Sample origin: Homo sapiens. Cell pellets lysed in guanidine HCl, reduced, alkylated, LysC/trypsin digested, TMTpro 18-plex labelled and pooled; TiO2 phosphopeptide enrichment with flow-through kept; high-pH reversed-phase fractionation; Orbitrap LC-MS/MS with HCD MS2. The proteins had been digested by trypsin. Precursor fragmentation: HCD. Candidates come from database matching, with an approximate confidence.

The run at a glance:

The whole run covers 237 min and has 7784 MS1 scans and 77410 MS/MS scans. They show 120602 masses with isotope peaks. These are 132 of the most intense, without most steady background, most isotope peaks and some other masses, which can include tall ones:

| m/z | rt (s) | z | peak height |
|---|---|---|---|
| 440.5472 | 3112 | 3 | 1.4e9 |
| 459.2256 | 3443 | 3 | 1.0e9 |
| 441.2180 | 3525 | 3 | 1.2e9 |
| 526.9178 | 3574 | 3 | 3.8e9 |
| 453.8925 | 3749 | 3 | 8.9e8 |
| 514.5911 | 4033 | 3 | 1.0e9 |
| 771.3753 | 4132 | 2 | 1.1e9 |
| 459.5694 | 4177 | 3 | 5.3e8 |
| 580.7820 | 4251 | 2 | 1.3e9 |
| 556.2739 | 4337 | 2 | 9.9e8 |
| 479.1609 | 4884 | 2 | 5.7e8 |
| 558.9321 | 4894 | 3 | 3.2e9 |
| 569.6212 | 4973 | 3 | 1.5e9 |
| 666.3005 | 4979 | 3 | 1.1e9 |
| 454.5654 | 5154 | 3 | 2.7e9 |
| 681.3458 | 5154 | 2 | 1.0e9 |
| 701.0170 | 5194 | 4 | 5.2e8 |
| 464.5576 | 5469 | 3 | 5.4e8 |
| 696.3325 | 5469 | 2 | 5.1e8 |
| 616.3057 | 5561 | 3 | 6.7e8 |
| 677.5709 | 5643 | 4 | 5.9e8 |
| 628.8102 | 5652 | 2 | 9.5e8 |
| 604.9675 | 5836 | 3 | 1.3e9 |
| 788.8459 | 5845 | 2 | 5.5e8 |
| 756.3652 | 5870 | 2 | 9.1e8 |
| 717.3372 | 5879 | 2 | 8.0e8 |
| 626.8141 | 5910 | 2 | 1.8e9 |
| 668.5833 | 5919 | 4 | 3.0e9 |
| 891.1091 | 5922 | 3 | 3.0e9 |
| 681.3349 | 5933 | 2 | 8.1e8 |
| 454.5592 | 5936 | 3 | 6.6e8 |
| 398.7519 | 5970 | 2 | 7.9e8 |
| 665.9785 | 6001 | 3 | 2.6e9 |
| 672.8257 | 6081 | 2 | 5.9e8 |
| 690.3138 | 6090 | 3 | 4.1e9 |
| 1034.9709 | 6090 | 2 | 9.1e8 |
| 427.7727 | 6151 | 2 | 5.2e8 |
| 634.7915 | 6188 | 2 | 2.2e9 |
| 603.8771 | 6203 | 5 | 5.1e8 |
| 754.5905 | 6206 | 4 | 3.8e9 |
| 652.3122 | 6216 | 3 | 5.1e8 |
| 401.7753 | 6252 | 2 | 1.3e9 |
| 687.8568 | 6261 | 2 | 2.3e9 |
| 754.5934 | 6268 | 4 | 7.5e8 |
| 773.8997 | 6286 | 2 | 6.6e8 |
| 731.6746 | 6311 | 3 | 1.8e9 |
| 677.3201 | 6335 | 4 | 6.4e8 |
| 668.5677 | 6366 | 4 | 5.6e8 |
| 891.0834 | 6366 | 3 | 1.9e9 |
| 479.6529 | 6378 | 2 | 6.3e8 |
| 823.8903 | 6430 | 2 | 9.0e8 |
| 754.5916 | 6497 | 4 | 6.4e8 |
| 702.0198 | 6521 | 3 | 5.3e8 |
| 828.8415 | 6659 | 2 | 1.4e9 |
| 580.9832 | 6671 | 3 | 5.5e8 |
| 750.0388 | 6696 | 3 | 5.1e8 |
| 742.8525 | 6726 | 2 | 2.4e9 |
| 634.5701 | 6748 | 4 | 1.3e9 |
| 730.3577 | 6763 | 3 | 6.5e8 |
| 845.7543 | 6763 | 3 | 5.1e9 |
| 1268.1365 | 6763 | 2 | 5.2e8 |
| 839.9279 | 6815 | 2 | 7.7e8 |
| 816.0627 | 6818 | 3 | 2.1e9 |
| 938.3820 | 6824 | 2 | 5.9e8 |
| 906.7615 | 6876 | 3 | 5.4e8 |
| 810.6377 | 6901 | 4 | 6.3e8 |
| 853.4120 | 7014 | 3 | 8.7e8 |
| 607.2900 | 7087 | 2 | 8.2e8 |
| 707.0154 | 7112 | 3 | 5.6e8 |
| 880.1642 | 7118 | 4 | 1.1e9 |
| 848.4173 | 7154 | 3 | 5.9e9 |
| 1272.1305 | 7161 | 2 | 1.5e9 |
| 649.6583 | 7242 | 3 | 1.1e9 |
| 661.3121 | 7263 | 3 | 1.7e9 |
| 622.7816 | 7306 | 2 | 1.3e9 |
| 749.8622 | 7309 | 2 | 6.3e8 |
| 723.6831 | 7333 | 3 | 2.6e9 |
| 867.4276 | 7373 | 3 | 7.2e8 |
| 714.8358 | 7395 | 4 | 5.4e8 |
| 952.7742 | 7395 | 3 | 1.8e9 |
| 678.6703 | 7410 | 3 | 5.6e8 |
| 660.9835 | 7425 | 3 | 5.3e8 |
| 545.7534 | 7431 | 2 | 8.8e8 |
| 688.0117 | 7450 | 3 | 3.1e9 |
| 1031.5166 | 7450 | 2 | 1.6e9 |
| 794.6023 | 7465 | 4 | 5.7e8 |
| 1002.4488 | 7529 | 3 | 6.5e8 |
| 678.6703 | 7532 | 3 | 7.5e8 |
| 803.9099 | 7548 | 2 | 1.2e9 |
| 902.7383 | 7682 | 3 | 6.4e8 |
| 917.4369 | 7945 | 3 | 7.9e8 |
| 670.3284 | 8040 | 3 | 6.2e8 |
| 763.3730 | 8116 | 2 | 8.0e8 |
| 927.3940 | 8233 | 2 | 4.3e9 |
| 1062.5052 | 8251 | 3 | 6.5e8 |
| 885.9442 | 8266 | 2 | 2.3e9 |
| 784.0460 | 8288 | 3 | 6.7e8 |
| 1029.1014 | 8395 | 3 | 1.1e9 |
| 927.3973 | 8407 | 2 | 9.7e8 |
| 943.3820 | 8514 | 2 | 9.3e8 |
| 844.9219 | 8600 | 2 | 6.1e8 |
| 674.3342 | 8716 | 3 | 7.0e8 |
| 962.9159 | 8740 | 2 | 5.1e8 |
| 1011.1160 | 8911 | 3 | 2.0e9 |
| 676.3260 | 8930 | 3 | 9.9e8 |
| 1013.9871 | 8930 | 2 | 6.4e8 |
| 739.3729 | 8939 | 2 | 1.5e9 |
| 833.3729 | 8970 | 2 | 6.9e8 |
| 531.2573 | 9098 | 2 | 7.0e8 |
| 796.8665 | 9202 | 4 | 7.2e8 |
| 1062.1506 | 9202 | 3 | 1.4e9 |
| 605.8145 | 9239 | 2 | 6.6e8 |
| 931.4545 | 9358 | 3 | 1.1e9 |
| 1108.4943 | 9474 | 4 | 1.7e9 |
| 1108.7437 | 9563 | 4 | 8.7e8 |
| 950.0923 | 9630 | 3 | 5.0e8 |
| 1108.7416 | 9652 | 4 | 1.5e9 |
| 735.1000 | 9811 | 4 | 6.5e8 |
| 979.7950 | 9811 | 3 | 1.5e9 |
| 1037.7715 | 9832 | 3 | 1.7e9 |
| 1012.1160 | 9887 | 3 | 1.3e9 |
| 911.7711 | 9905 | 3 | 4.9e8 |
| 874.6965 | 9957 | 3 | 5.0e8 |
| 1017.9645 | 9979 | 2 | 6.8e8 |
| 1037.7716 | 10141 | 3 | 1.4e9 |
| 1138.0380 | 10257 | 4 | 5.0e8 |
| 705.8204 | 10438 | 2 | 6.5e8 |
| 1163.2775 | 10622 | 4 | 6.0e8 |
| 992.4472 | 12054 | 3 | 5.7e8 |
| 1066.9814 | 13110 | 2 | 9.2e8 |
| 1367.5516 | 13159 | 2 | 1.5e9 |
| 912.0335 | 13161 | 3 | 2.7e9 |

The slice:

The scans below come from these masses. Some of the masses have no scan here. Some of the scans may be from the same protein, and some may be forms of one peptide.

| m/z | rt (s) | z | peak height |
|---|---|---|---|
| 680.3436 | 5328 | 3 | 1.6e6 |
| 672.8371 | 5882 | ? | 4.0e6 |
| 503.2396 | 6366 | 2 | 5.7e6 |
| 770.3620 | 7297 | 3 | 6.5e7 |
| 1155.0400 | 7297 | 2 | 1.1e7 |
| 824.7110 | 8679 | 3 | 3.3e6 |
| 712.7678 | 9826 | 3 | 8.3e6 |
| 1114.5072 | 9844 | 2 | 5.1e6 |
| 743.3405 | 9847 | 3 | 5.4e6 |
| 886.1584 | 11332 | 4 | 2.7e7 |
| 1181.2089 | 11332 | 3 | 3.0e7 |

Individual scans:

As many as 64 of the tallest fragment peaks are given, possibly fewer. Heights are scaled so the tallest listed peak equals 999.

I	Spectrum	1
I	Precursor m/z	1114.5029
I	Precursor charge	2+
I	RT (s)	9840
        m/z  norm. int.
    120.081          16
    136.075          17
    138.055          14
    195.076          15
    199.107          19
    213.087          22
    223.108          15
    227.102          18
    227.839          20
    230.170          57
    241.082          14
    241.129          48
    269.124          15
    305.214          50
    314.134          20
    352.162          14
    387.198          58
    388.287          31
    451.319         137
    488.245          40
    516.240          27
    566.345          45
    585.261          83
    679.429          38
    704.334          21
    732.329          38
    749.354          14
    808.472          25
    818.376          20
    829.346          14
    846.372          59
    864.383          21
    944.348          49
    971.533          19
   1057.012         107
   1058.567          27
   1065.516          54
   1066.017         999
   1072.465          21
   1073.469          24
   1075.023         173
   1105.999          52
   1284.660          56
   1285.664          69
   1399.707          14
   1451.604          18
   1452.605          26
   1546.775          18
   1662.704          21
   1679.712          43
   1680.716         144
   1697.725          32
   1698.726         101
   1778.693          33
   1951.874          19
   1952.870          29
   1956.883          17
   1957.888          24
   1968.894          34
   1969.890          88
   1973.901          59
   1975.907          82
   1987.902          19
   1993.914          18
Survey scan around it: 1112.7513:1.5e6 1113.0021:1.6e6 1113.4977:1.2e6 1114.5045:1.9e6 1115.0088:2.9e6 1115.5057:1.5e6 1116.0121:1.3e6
Labelled peaks:
451.319  y1+
566.345  y2+
679.429  y3+
808.472  y4+
971.533  y5+
1058.567  y6+
1284.660  y8+
387.198  b3+
516.240  b4+
944.348  b7+
213.087  b2-H2O+
585.261  b5-H3PO4+
732.329  b6-H3PO4+
846.372  b7-H3PO4+
1072.465  b9-H3PO4+
1451.604  b12-H3PO4+
1679.712  b14-H3PO4+
488.245  a4+
1065.516  precursor-H3PO4++
1105.999  precursor-NH3++
314.134  int. PES
120.081  Imm-F
136.075  Imm-Y
305.214  tag ion
1073.469  b9-H3PO4+ isotope
1285.664  y8+ isotope
1452.605  b12-H3PO4+ isotope
What it could be:
* (ac)-STRES(ph)FNPESYELDK(tmtpro) (secure)
Source protein: Selenide, water dikinase 1 (SEPHS1, P49903)

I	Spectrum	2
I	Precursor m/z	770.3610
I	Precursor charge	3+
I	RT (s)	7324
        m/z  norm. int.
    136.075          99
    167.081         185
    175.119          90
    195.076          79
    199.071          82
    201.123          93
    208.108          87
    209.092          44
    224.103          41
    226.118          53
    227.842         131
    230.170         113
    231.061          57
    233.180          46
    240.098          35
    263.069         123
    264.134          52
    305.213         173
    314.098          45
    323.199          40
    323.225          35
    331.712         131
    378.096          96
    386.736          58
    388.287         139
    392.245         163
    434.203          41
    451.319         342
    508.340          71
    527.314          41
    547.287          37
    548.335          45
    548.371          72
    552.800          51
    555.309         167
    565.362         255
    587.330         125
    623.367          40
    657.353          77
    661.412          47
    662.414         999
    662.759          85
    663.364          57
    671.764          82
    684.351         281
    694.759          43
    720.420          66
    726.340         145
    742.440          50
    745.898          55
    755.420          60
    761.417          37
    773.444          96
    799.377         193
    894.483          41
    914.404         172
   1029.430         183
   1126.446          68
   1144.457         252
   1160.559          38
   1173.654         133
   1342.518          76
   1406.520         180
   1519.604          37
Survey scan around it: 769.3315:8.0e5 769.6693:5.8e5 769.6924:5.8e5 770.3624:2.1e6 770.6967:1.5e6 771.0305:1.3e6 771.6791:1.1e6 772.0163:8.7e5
Labelled peaks:
451.319  y1+
565.362  y2+
662.414  y3+
331.712  y3++
392.245  b1+
555.309  b2+
684.351  b3+
799.377  b4+
914.404  b5+
1029.430  b6+
1144.457  b7+
1406.520  b9+
1519.604  b10+
548.335  y2-NH3+
323.199  y3-NH3++
773.444  y4-NH3+
1126.446  b7-H2O+
1342.518  b9-CH4SO+
527.314  a2+
226.118  int. QP
231.061  int. DD
263.069  int. DM(ox)
378.096  int. DDM(ox)
136.075  Imm-Y
305.213  tag ion
What it could be:
* (tmtpro)-SYEDDDDM(ox)DLQPNK(tmtpro) (secure)
Source protein: Mini-chromosome maintenance complex-binding protein (MCMBP, Q9BTE3)

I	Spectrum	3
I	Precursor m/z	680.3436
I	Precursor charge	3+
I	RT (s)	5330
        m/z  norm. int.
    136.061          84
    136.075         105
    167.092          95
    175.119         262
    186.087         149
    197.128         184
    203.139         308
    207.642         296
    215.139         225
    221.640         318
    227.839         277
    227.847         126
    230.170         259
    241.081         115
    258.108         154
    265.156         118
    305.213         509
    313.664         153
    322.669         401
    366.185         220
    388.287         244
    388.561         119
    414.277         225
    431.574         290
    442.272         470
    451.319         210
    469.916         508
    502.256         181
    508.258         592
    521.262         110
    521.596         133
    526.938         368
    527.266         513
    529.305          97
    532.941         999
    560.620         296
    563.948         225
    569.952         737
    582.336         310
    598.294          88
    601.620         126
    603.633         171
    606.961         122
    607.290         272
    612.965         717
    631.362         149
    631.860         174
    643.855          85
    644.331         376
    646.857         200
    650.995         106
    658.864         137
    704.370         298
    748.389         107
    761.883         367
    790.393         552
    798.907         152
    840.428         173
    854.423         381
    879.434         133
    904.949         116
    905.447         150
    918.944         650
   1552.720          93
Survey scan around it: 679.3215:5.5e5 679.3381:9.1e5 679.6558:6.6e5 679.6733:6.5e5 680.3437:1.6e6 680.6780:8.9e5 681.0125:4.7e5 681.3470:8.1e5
Labelled peaks:
203.139  y2+
442.272  b1+
221.640  b1++
529.305  b2+
265.156  b2++
644.331  b3+
322.669  b3++
366.185  b4++
582.336  b5++
646.857  b6++
704.370  b7++
761.883  b8++
790.393  b9++
854.423  b10++
918.944  b11++
313.664  b3-H2O++
414.277  a1+
305.213  tag ion
What it could be:
* (tmtpro)-HSDSK(tmtpro)EDDGQEIA (secure)
Source protein: CD276 antigen (CD276, Q5ZPR3)

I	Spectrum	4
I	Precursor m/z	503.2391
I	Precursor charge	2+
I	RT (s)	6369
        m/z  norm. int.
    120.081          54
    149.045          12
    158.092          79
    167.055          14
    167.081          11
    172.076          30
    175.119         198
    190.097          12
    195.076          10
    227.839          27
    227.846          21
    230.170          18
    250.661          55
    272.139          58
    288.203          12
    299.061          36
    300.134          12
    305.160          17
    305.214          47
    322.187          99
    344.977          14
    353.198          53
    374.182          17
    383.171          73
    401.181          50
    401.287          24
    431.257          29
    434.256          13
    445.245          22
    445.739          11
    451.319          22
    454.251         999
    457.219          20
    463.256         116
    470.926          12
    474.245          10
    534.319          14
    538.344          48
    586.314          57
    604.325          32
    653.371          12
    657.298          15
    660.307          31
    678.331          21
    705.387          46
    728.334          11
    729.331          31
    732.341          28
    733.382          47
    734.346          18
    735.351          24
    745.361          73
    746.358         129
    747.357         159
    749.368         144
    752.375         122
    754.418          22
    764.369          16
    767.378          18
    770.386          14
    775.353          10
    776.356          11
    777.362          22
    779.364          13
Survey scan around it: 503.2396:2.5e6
Labelled peaks: none made
What it could be: unidentified

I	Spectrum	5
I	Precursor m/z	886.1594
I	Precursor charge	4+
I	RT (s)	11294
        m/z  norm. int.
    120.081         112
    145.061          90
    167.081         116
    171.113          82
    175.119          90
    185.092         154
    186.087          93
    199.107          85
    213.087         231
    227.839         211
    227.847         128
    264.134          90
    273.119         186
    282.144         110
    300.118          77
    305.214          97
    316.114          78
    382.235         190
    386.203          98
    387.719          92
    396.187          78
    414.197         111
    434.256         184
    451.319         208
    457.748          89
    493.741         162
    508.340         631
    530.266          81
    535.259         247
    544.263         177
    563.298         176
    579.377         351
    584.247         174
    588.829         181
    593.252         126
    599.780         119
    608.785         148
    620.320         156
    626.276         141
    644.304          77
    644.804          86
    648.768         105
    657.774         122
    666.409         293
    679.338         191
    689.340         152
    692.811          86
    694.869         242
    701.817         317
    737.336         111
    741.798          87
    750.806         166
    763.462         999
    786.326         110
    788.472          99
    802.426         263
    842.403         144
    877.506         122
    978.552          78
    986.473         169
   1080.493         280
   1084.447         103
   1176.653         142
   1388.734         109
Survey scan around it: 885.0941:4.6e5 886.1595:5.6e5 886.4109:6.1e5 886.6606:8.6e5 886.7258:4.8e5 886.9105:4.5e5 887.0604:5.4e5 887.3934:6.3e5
Labelled peaks:
451.319  y1+
508.340  y2+
579.377  y3+
666.409  y4+
763.462  y5+
382.235  y5++
877.506  y6+
978.552  y7+
1176.653  y9+
588.829  y9++
1388.734  y11+
694.869  y11++
434.256  b1+
563.298  b2+
620.320  b3+
689.340  b4-H3PO4+
802.426  b5-H3PO4+
1084.447  b7-H3PO4+
145.061  int. SG
167.081  int. PS-H2O
171.113  int. AV
185.092  int. PS
186.087  int. GQ
199.107  int. PT
213.087  int. PD
273.119  int. SGQ
316.114  int. EAD
386.203  int. SGQL
414.197  int. PTTN
626.276  int. PDPTTN
305.214  tag ion
What it could be:
* (tmtpro)-EEGS(ph)LS(ph)DTEADAVSGQLPDPTTNPSAGK(tmtpro) (probable)
* (tmtpro)-EEGS(ph)LSDT(ph)EADAVSGQLPDPTTNPSAGK(tmtpro) (outside chance)
Source protein: Leucine-rich repeat-containing protein 47 (LRRC47, Q8N1G4)

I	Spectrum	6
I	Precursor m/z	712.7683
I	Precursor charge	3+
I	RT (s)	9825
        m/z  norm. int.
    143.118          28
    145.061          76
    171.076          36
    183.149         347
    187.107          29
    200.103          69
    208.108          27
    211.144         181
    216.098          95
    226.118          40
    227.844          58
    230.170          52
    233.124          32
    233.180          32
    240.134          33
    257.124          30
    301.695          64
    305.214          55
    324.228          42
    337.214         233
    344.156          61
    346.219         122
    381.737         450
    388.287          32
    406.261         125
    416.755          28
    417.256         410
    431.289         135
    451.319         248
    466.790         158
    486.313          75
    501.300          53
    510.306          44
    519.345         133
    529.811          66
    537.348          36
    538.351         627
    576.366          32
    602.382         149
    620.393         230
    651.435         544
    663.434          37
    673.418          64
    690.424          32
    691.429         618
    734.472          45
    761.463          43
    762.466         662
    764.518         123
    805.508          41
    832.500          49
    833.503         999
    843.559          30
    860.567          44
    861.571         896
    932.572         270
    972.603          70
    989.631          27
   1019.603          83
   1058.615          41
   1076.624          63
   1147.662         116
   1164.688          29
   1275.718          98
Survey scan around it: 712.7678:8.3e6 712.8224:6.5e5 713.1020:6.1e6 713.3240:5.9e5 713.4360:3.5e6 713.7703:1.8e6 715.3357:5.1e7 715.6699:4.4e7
Labelled peaks:
451.319  y1+
538.351  y2+
651.435  y3+
764.518  y4+
861.571  y5+
431.289  y5++
989.631  y6+
406.261  b1+
519.345  b2+
620.393  b3+
691.429  b4+
762.466  b5+
833.503  b6+
932.572  b7+
1019.603  b8+
1076.624  b9+
1147.662  b10+
1275.718  b11+
843.559  y5-H2O+
972.603  y6-NH3+
486.313  y6-H2O++
602.382  b3-H2O+
673.418  b4-H2O+
1058.615  b9-H2O+
663.434  a4+
734.472  a5+
805.508  a6+
145.061  int. SG
183.149  int. PI-CO
187.107  int. VS
200.103  int. AQ
211.144  int. PI
216.098  int. SGA
226.118  int. QP
257.124  int. GAQ
324.228  int. PIL
344.156  int. SGAQ
305.214  tag ion
What it could be:
* (tmtpro)-TLTAAAVSGAQPILSK(tmtpro) (secure)
Source protein: Perilipin-3 (PLIN3, O60664)

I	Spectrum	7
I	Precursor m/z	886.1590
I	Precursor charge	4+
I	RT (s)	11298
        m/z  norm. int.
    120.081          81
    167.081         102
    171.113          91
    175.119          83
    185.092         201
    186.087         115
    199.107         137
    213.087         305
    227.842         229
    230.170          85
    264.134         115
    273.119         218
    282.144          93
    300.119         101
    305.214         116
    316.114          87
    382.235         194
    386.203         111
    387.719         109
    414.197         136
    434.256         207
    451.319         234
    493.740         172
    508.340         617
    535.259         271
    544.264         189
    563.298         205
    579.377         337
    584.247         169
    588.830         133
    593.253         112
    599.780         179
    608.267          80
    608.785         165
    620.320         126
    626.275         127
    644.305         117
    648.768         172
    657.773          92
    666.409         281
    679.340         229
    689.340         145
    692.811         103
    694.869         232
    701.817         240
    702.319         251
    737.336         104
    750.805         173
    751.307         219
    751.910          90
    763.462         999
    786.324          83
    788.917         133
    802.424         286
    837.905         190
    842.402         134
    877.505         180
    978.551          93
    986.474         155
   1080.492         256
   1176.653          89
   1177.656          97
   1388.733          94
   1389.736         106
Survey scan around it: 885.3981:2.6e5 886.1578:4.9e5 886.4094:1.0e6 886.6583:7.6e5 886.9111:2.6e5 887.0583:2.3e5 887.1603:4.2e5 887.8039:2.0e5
Same precursor as scan 5 and at about the same time. Recurring here: that scan's y5+, y5++, y6+, y7+, y9+, y9++, y11+ and y11++.
Labelled peaks:
451.319  y1+
508.340  y2+
579.377  y3+
666.409  y4+
763.462  y5+
382.235  y5++
877.505  y6+
978.551  y7+
1176.653  y9+
588.830  y9++
1388.733  y11+
694.869  y11++
434.256  b1+
563.298  b2+
620.320  b3+
689.340  b4-H3PO4+
802.424  b5-H3PO4+
273.119  int. SGQ
316.114  int. EAD
386.203  int. SGQL
414.197  int. PTTN
626.275  int. PDPTTN
305.214  tag ion
1177.656  y9+ isotope
1389.736  y11+ isotope
What it could be:
* (tmtpro)-EEGS(ph)LS(ph)DTEADAVSGQLPDPTTNPSAGK(tmtpro) (favoured)
* (tmtpro)-EEGS(ph)LSDT(ph)EADAVSGQLPDPTTNPSAGK(tmtpro) (outside chance)
* (tmtpro)-EEGSLS(ph)DT(ph)EADAVSGQLPDPTTNPSAGK(tmtpro) (outside chance)
Source protein: Leucine-rich repeat-containing protein 47 (LRRC47, Q8N1G4)

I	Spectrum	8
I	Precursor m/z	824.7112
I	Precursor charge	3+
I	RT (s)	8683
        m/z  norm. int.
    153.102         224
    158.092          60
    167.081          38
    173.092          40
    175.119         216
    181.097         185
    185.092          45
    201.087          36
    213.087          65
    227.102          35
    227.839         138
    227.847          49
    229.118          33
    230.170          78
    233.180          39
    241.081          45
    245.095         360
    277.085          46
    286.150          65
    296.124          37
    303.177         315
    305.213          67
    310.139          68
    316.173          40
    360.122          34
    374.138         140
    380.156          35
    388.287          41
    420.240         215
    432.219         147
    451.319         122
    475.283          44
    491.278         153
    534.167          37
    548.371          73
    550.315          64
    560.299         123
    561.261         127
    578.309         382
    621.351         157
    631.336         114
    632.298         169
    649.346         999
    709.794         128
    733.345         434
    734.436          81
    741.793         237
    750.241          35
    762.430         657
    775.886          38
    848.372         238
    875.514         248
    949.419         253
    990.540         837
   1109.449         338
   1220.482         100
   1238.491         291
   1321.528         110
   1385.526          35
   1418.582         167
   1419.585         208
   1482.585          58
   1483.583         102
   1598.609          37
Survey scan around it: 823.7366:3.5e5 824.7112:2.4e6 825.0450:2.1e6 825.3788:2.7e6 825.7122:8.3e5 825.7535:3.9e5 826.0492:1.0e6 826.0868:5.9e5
Labelled peaks:
175.119  y1+
303.177  y2+
432.219  y3+
561.261  y4+
632.298  y5+
733.345  y6+
848.372  y7+
949.419  y8+
1109.449  y9+
1238.491  y10+
1385.526  y11+
1482.585  y12+
741.793  y12++
420.240  b1+
491.278  b2+
578.309  b3+
649.346  b4+
762.430  b5+
875.514  b6+
990.540  b7+
158.092  y1-NH3+
286.150  y2-NH3+
1220.482  y10-H2O+
1321.528  y11-CH4SO+
1418.582  y12-CH4SO+
709.794  y12-CH4SO++
560.299  b3-H2O+
631.336  b4-H2O+
550.315  a3+
621.351  a4+
734.436  a5+
173.092  int. TA
185.092  int. DP-CO
201.087  int. AE
213.087  int. DP
229.118  int. LD
245.095  int. PM(ox)
277.085  int. M(ox)E
360.122  int. DPM(ox)
374.138  int. PM(ox)E
534.167  int. PM(ox)EC(cam)
750.241  int. PM(ox)EC(cam)TD
305.213  tag ion
1419.585  y12-CH4SO+ isotope
1483.583  y12+ isotope
What it could be:
* (tmtpro)-DASALLDPM(ox)EC(cam)TDTAEEQR (secure)
Source protein: Mini-chromosome maintenance complex-binding protein (MCMBP, Q9BTE3)

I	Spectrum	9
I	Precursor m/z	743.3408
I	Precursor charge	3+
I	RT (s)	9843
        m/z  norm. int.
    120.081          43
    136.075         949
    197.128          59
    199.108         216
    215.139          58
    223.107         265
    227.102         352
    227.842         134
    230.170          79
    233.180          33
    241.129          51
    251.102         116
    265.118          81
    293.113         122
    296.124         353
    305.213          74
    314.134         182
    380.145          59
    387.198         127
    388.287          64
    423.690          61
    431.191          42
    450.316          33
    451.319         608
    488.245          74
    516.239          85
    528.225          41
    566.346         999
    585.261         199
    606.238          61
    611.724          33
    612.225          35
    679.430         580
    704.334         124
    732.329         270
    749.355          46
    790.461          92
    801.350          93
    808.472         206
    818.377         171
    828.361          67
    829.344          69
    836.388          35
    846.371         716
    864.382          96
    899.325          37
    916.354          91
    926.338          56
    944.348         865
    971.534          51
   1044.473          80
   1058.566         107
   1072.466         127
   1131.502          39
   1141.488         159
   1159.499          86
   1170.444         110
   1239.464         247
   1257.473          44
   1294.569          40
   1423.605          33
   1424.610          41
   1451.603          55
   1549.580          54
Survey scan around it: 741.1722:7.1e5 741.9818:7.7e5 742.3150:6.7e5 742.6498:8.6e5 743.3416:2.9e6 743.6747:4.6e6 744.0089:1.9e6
The same neutral mass as scan 1, in a different charge state and at about the same time. Recurring here: scan 1's b4+, b7+, y1+, y2+, y3+, y4+, y5+ and y6+.
Labelled peaks:
451.319  y1+
566.346  y2+
679.430  y3+
808.472  y4+
971.534  y5+
1058.566  y6+
387.198  b3+
516.239  b4+
944.348  b7+
1170.444  b9+
1257.473  b10+
1549.580  b12+
790.461  y4-H2O+
585.261  b5-H3PO4+
732.329  b6-H3PO4+
846.371  b7-H3PO4+
926.338  b7-H2O+
423.690  b7-H3PO4++
1072.466  b9-H3PO4+
1159.499  b10-H3PO4+
1239.464  b10-H2O+
1451.603  b12-H3PO4+
488.245  a4+
916.354  a7+
199.108  int. PE-CO
223.107  int. SY-CO
227.102  int. PE
251.102  int. SY
265.118  int. YE-CO
293.113  int. YE
296.124  int. PES-H2O
314.134  int. PES
380.145  int. ESY
606.238  int. PESYE
120.081  Imm-F
136.075  Imm-Y
305.213  tag ion
What it could be:
* (ac)-STRES(ph)FNPESYELDK(tmtpro) (secure)
Source protein: Selenide, water dikinase 1 (SEPHS1, P49903)

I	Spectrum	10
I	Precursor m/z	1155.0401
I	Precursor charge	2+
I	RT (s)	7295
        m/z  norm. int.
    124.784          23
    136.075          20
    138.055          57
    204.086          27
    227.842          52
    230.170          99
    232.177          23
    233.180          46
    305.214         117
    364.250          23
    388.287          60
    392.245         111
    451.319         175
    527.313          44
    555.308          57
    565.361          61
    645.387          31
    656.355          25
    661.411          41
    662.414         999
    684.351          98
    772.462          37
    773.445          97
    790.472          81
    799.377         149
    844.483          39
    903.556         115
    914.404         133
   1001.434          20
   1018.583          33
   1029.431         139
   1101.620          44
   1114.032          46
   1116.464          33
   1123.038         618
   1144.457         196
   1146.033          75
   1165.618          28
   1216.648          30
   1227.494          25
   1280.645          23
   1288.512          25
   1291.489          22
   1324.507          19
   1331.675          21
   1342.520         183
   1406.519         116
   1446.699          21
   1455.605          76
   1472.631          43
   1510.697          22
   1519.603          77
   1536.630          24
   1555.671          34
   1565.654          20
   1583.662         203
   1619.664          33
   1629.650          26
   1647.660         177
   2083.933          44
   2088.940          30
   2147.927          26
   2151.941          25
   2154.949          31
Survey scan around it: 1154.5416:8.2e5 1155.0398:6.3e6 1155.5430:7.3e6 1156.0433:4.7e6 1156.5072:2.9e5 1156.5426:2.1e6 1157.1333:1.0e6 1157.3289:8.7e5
Same neutral mass as scan 2, in a different charge state and at about the same time. Shared peaks include scan 2's b5+, b6+, b7+, b9+, b10+, y1+, y2+ and y3+.
Labelled peaks:
451.319  y1+
565.361  y2+
662.414  y3+
790.472  y4+
903.556  y5+
1018.583  y6+
1165.618  y7+
1280.645  y8+
1510.697  y10+
392.245  b1+
555.308  b2+
684.351  b3+
799.377  b4+
914.404  b5+
1029.431  b6+
1144.457  b7+
1291.489  b8+
1406.519  b9+
1519.603  b10+
1647.660  b11+
645.387  y3-NH3+
772.462  y4-H2O+
773.445  y4-NH3+
1101.620  y7-CH4SO+
1216.648  y8-CH4SO+
1331.675  y9-CH4SO+
1446.699  y10-CH4SO+
1227.494  b8-CH4SO+
1342.520  b9-CH4SO+
1455.605  b10-CH4SO+
1583.662  b11-CH4SO+
1629.650  b11-H2O+
364.250  a1+
527.313  a2+
656.355  a3+
1001.434  a6+
1116.464  a7+
1619.664  a11+
1123.038  precursor-CH4SO++
1146.033  precursor-H2O++
136.075  Imm-Y
305.214  tag ion
What it could be:
* (tmtpro)-SYEDDDDM(ox)DLQPNK(tmtpro) (secure)
Source protein: Mini-chromosome maintenance complex-binding protein (MCMBP, Q9BTE3)

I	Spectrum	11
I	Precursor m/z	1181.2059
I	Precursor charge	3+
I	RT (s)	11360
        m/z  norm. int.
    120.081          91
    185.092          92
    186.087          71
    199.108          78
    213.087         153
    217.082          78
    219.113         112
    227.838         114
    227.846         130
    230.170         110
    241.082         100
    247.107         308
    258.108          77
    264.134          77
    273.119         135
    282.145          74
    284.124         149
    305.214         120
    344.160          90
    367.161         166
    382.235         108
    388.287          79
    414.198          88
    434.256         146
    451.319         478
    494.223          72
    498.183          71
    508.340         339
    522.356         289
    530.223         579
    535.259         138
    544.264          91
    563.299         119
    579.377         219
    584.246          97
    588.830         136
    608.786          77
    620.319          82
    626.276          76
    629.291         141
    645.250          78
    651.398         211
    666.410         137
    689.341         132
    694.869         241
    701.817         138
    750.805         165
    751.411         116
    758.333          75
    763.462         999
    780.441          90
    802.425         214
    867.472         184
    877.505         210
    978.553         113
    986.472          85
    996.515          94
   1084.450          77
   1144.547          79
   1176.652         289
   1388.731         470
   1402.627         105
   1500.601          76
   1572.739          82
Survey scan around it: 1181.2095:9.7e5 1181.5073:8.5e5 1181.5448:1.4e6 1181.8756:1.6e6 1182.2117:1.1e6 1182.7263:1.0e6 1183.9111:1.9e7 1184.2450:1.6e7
Same neutral mass as scan 5, at another charge. The peaks in common include scan 5's y5+, y5++, y6+, y7+, y9+, y9++, y11+ and y11++.
Labelled peaks:
451.319  y1+
508.340  y2+
579.377  y3+
666.410  y4+
763.462  y5+
382.235  y5++
877.505  y6+
978.553  y7+
1176.652  y9+
588.830  y9++
1388.731  y11+
694.869  y11++
751.411  y12++
434.256  b1+
563.299  b2+
620.319  b3+
689.341  b4-H3PO4+
802.425  b5-H3PO4+
1084.450  b7-H3PO4+
1500.601  b11-H3PO4+
185.092  int. PS
186.087  int. GQ
199.108  int. PT
213.087  int. PD
217.082  int. DT
258.108  int. ADA
273.119  int. SGQ
414.198  int. PTTN
626.276  int. PDPTTN
305.214  tag ion
What it could be:
* (tmtpro)-EEGS(ph)LS(ph)DTEADAVSGQLPDPTTNPSAGK(tmtpro) (favoured)
* (tmtpro)-EEGS(ph)LSDT(ph)EADAVSGQLPDPTTNPSAGK(tmtpro) (outside chance)
* (tmtpro)-EEGSLS(ph)DT(ph)EADAVSGQLPDPTTNPSAGK(tmtpro) (outside chance)
Source protein: Leucine-rich repeat-containing protein 47 (LRRC47, Q8N1G4)

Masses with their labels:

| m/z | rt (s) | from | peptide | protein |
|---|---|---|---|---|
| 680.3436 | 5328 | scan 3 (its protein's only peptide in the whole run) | (tmtpro)-HSDSK(tmtpro)EDDGQEIA | CD276 (rests on one peptide) |
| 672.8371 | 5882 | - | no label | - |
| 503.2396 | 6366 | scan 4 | no label | - |
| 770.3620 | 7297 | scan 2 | (tmtpro)-SYEDDDDM(ox)DLQPNK(tmtpro) | MCMBP |
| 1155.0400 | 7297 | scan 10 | (tmtpro)-SYEDDDDM(ox)DLQPNK(tmtpro) | MCMBP |
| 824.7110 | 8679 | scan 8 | (tmtpro)-DASALLDPM(ox)EC(cam)TDTAEEQR | MCMBP |
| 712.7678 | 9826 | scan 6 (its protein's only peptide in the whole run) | (tmtpro)-TLTAAAVSGAQPILSK(tmtpro) | PLIN3 (rests on one peptide) |
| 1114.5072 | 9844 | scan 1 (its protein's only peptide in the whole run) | (ac)-STRES(ph)FNPESYELDK(tmtpro) | SEPHS1 (rests on one peptide) |
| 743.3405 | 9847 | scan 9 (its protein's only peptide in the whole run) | (ac)-STRES(ph)FNPESYELDK(tmtpro) | SEPHS1 (rests on one peptide) |
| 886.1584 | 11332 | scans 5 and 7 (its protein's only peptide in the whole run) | (tmtpro)-EEGS(ph)LS(ph)DTEADAVSGQLPDPTTNPSAGK(tmtpro) (site uncertain) | LRRC47 (rests on one peptide) |
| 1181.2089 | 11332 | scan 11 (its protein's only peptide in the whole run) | (tmtpro)-EEGS(ph)LS(ph)DTEADAVSGQLPDPTTNPSAGK(tmtpro) (site uncertain) | LRRC47 (rests on one peptide) |

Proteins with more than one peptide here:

- Scans 2, 8 and 10: 2 peptides of Mini-chromosome maintenance complex-binding protein (MCMBP, Q9BTE3). These scans cover residues 167-180 and 277-295 of its 642 residues.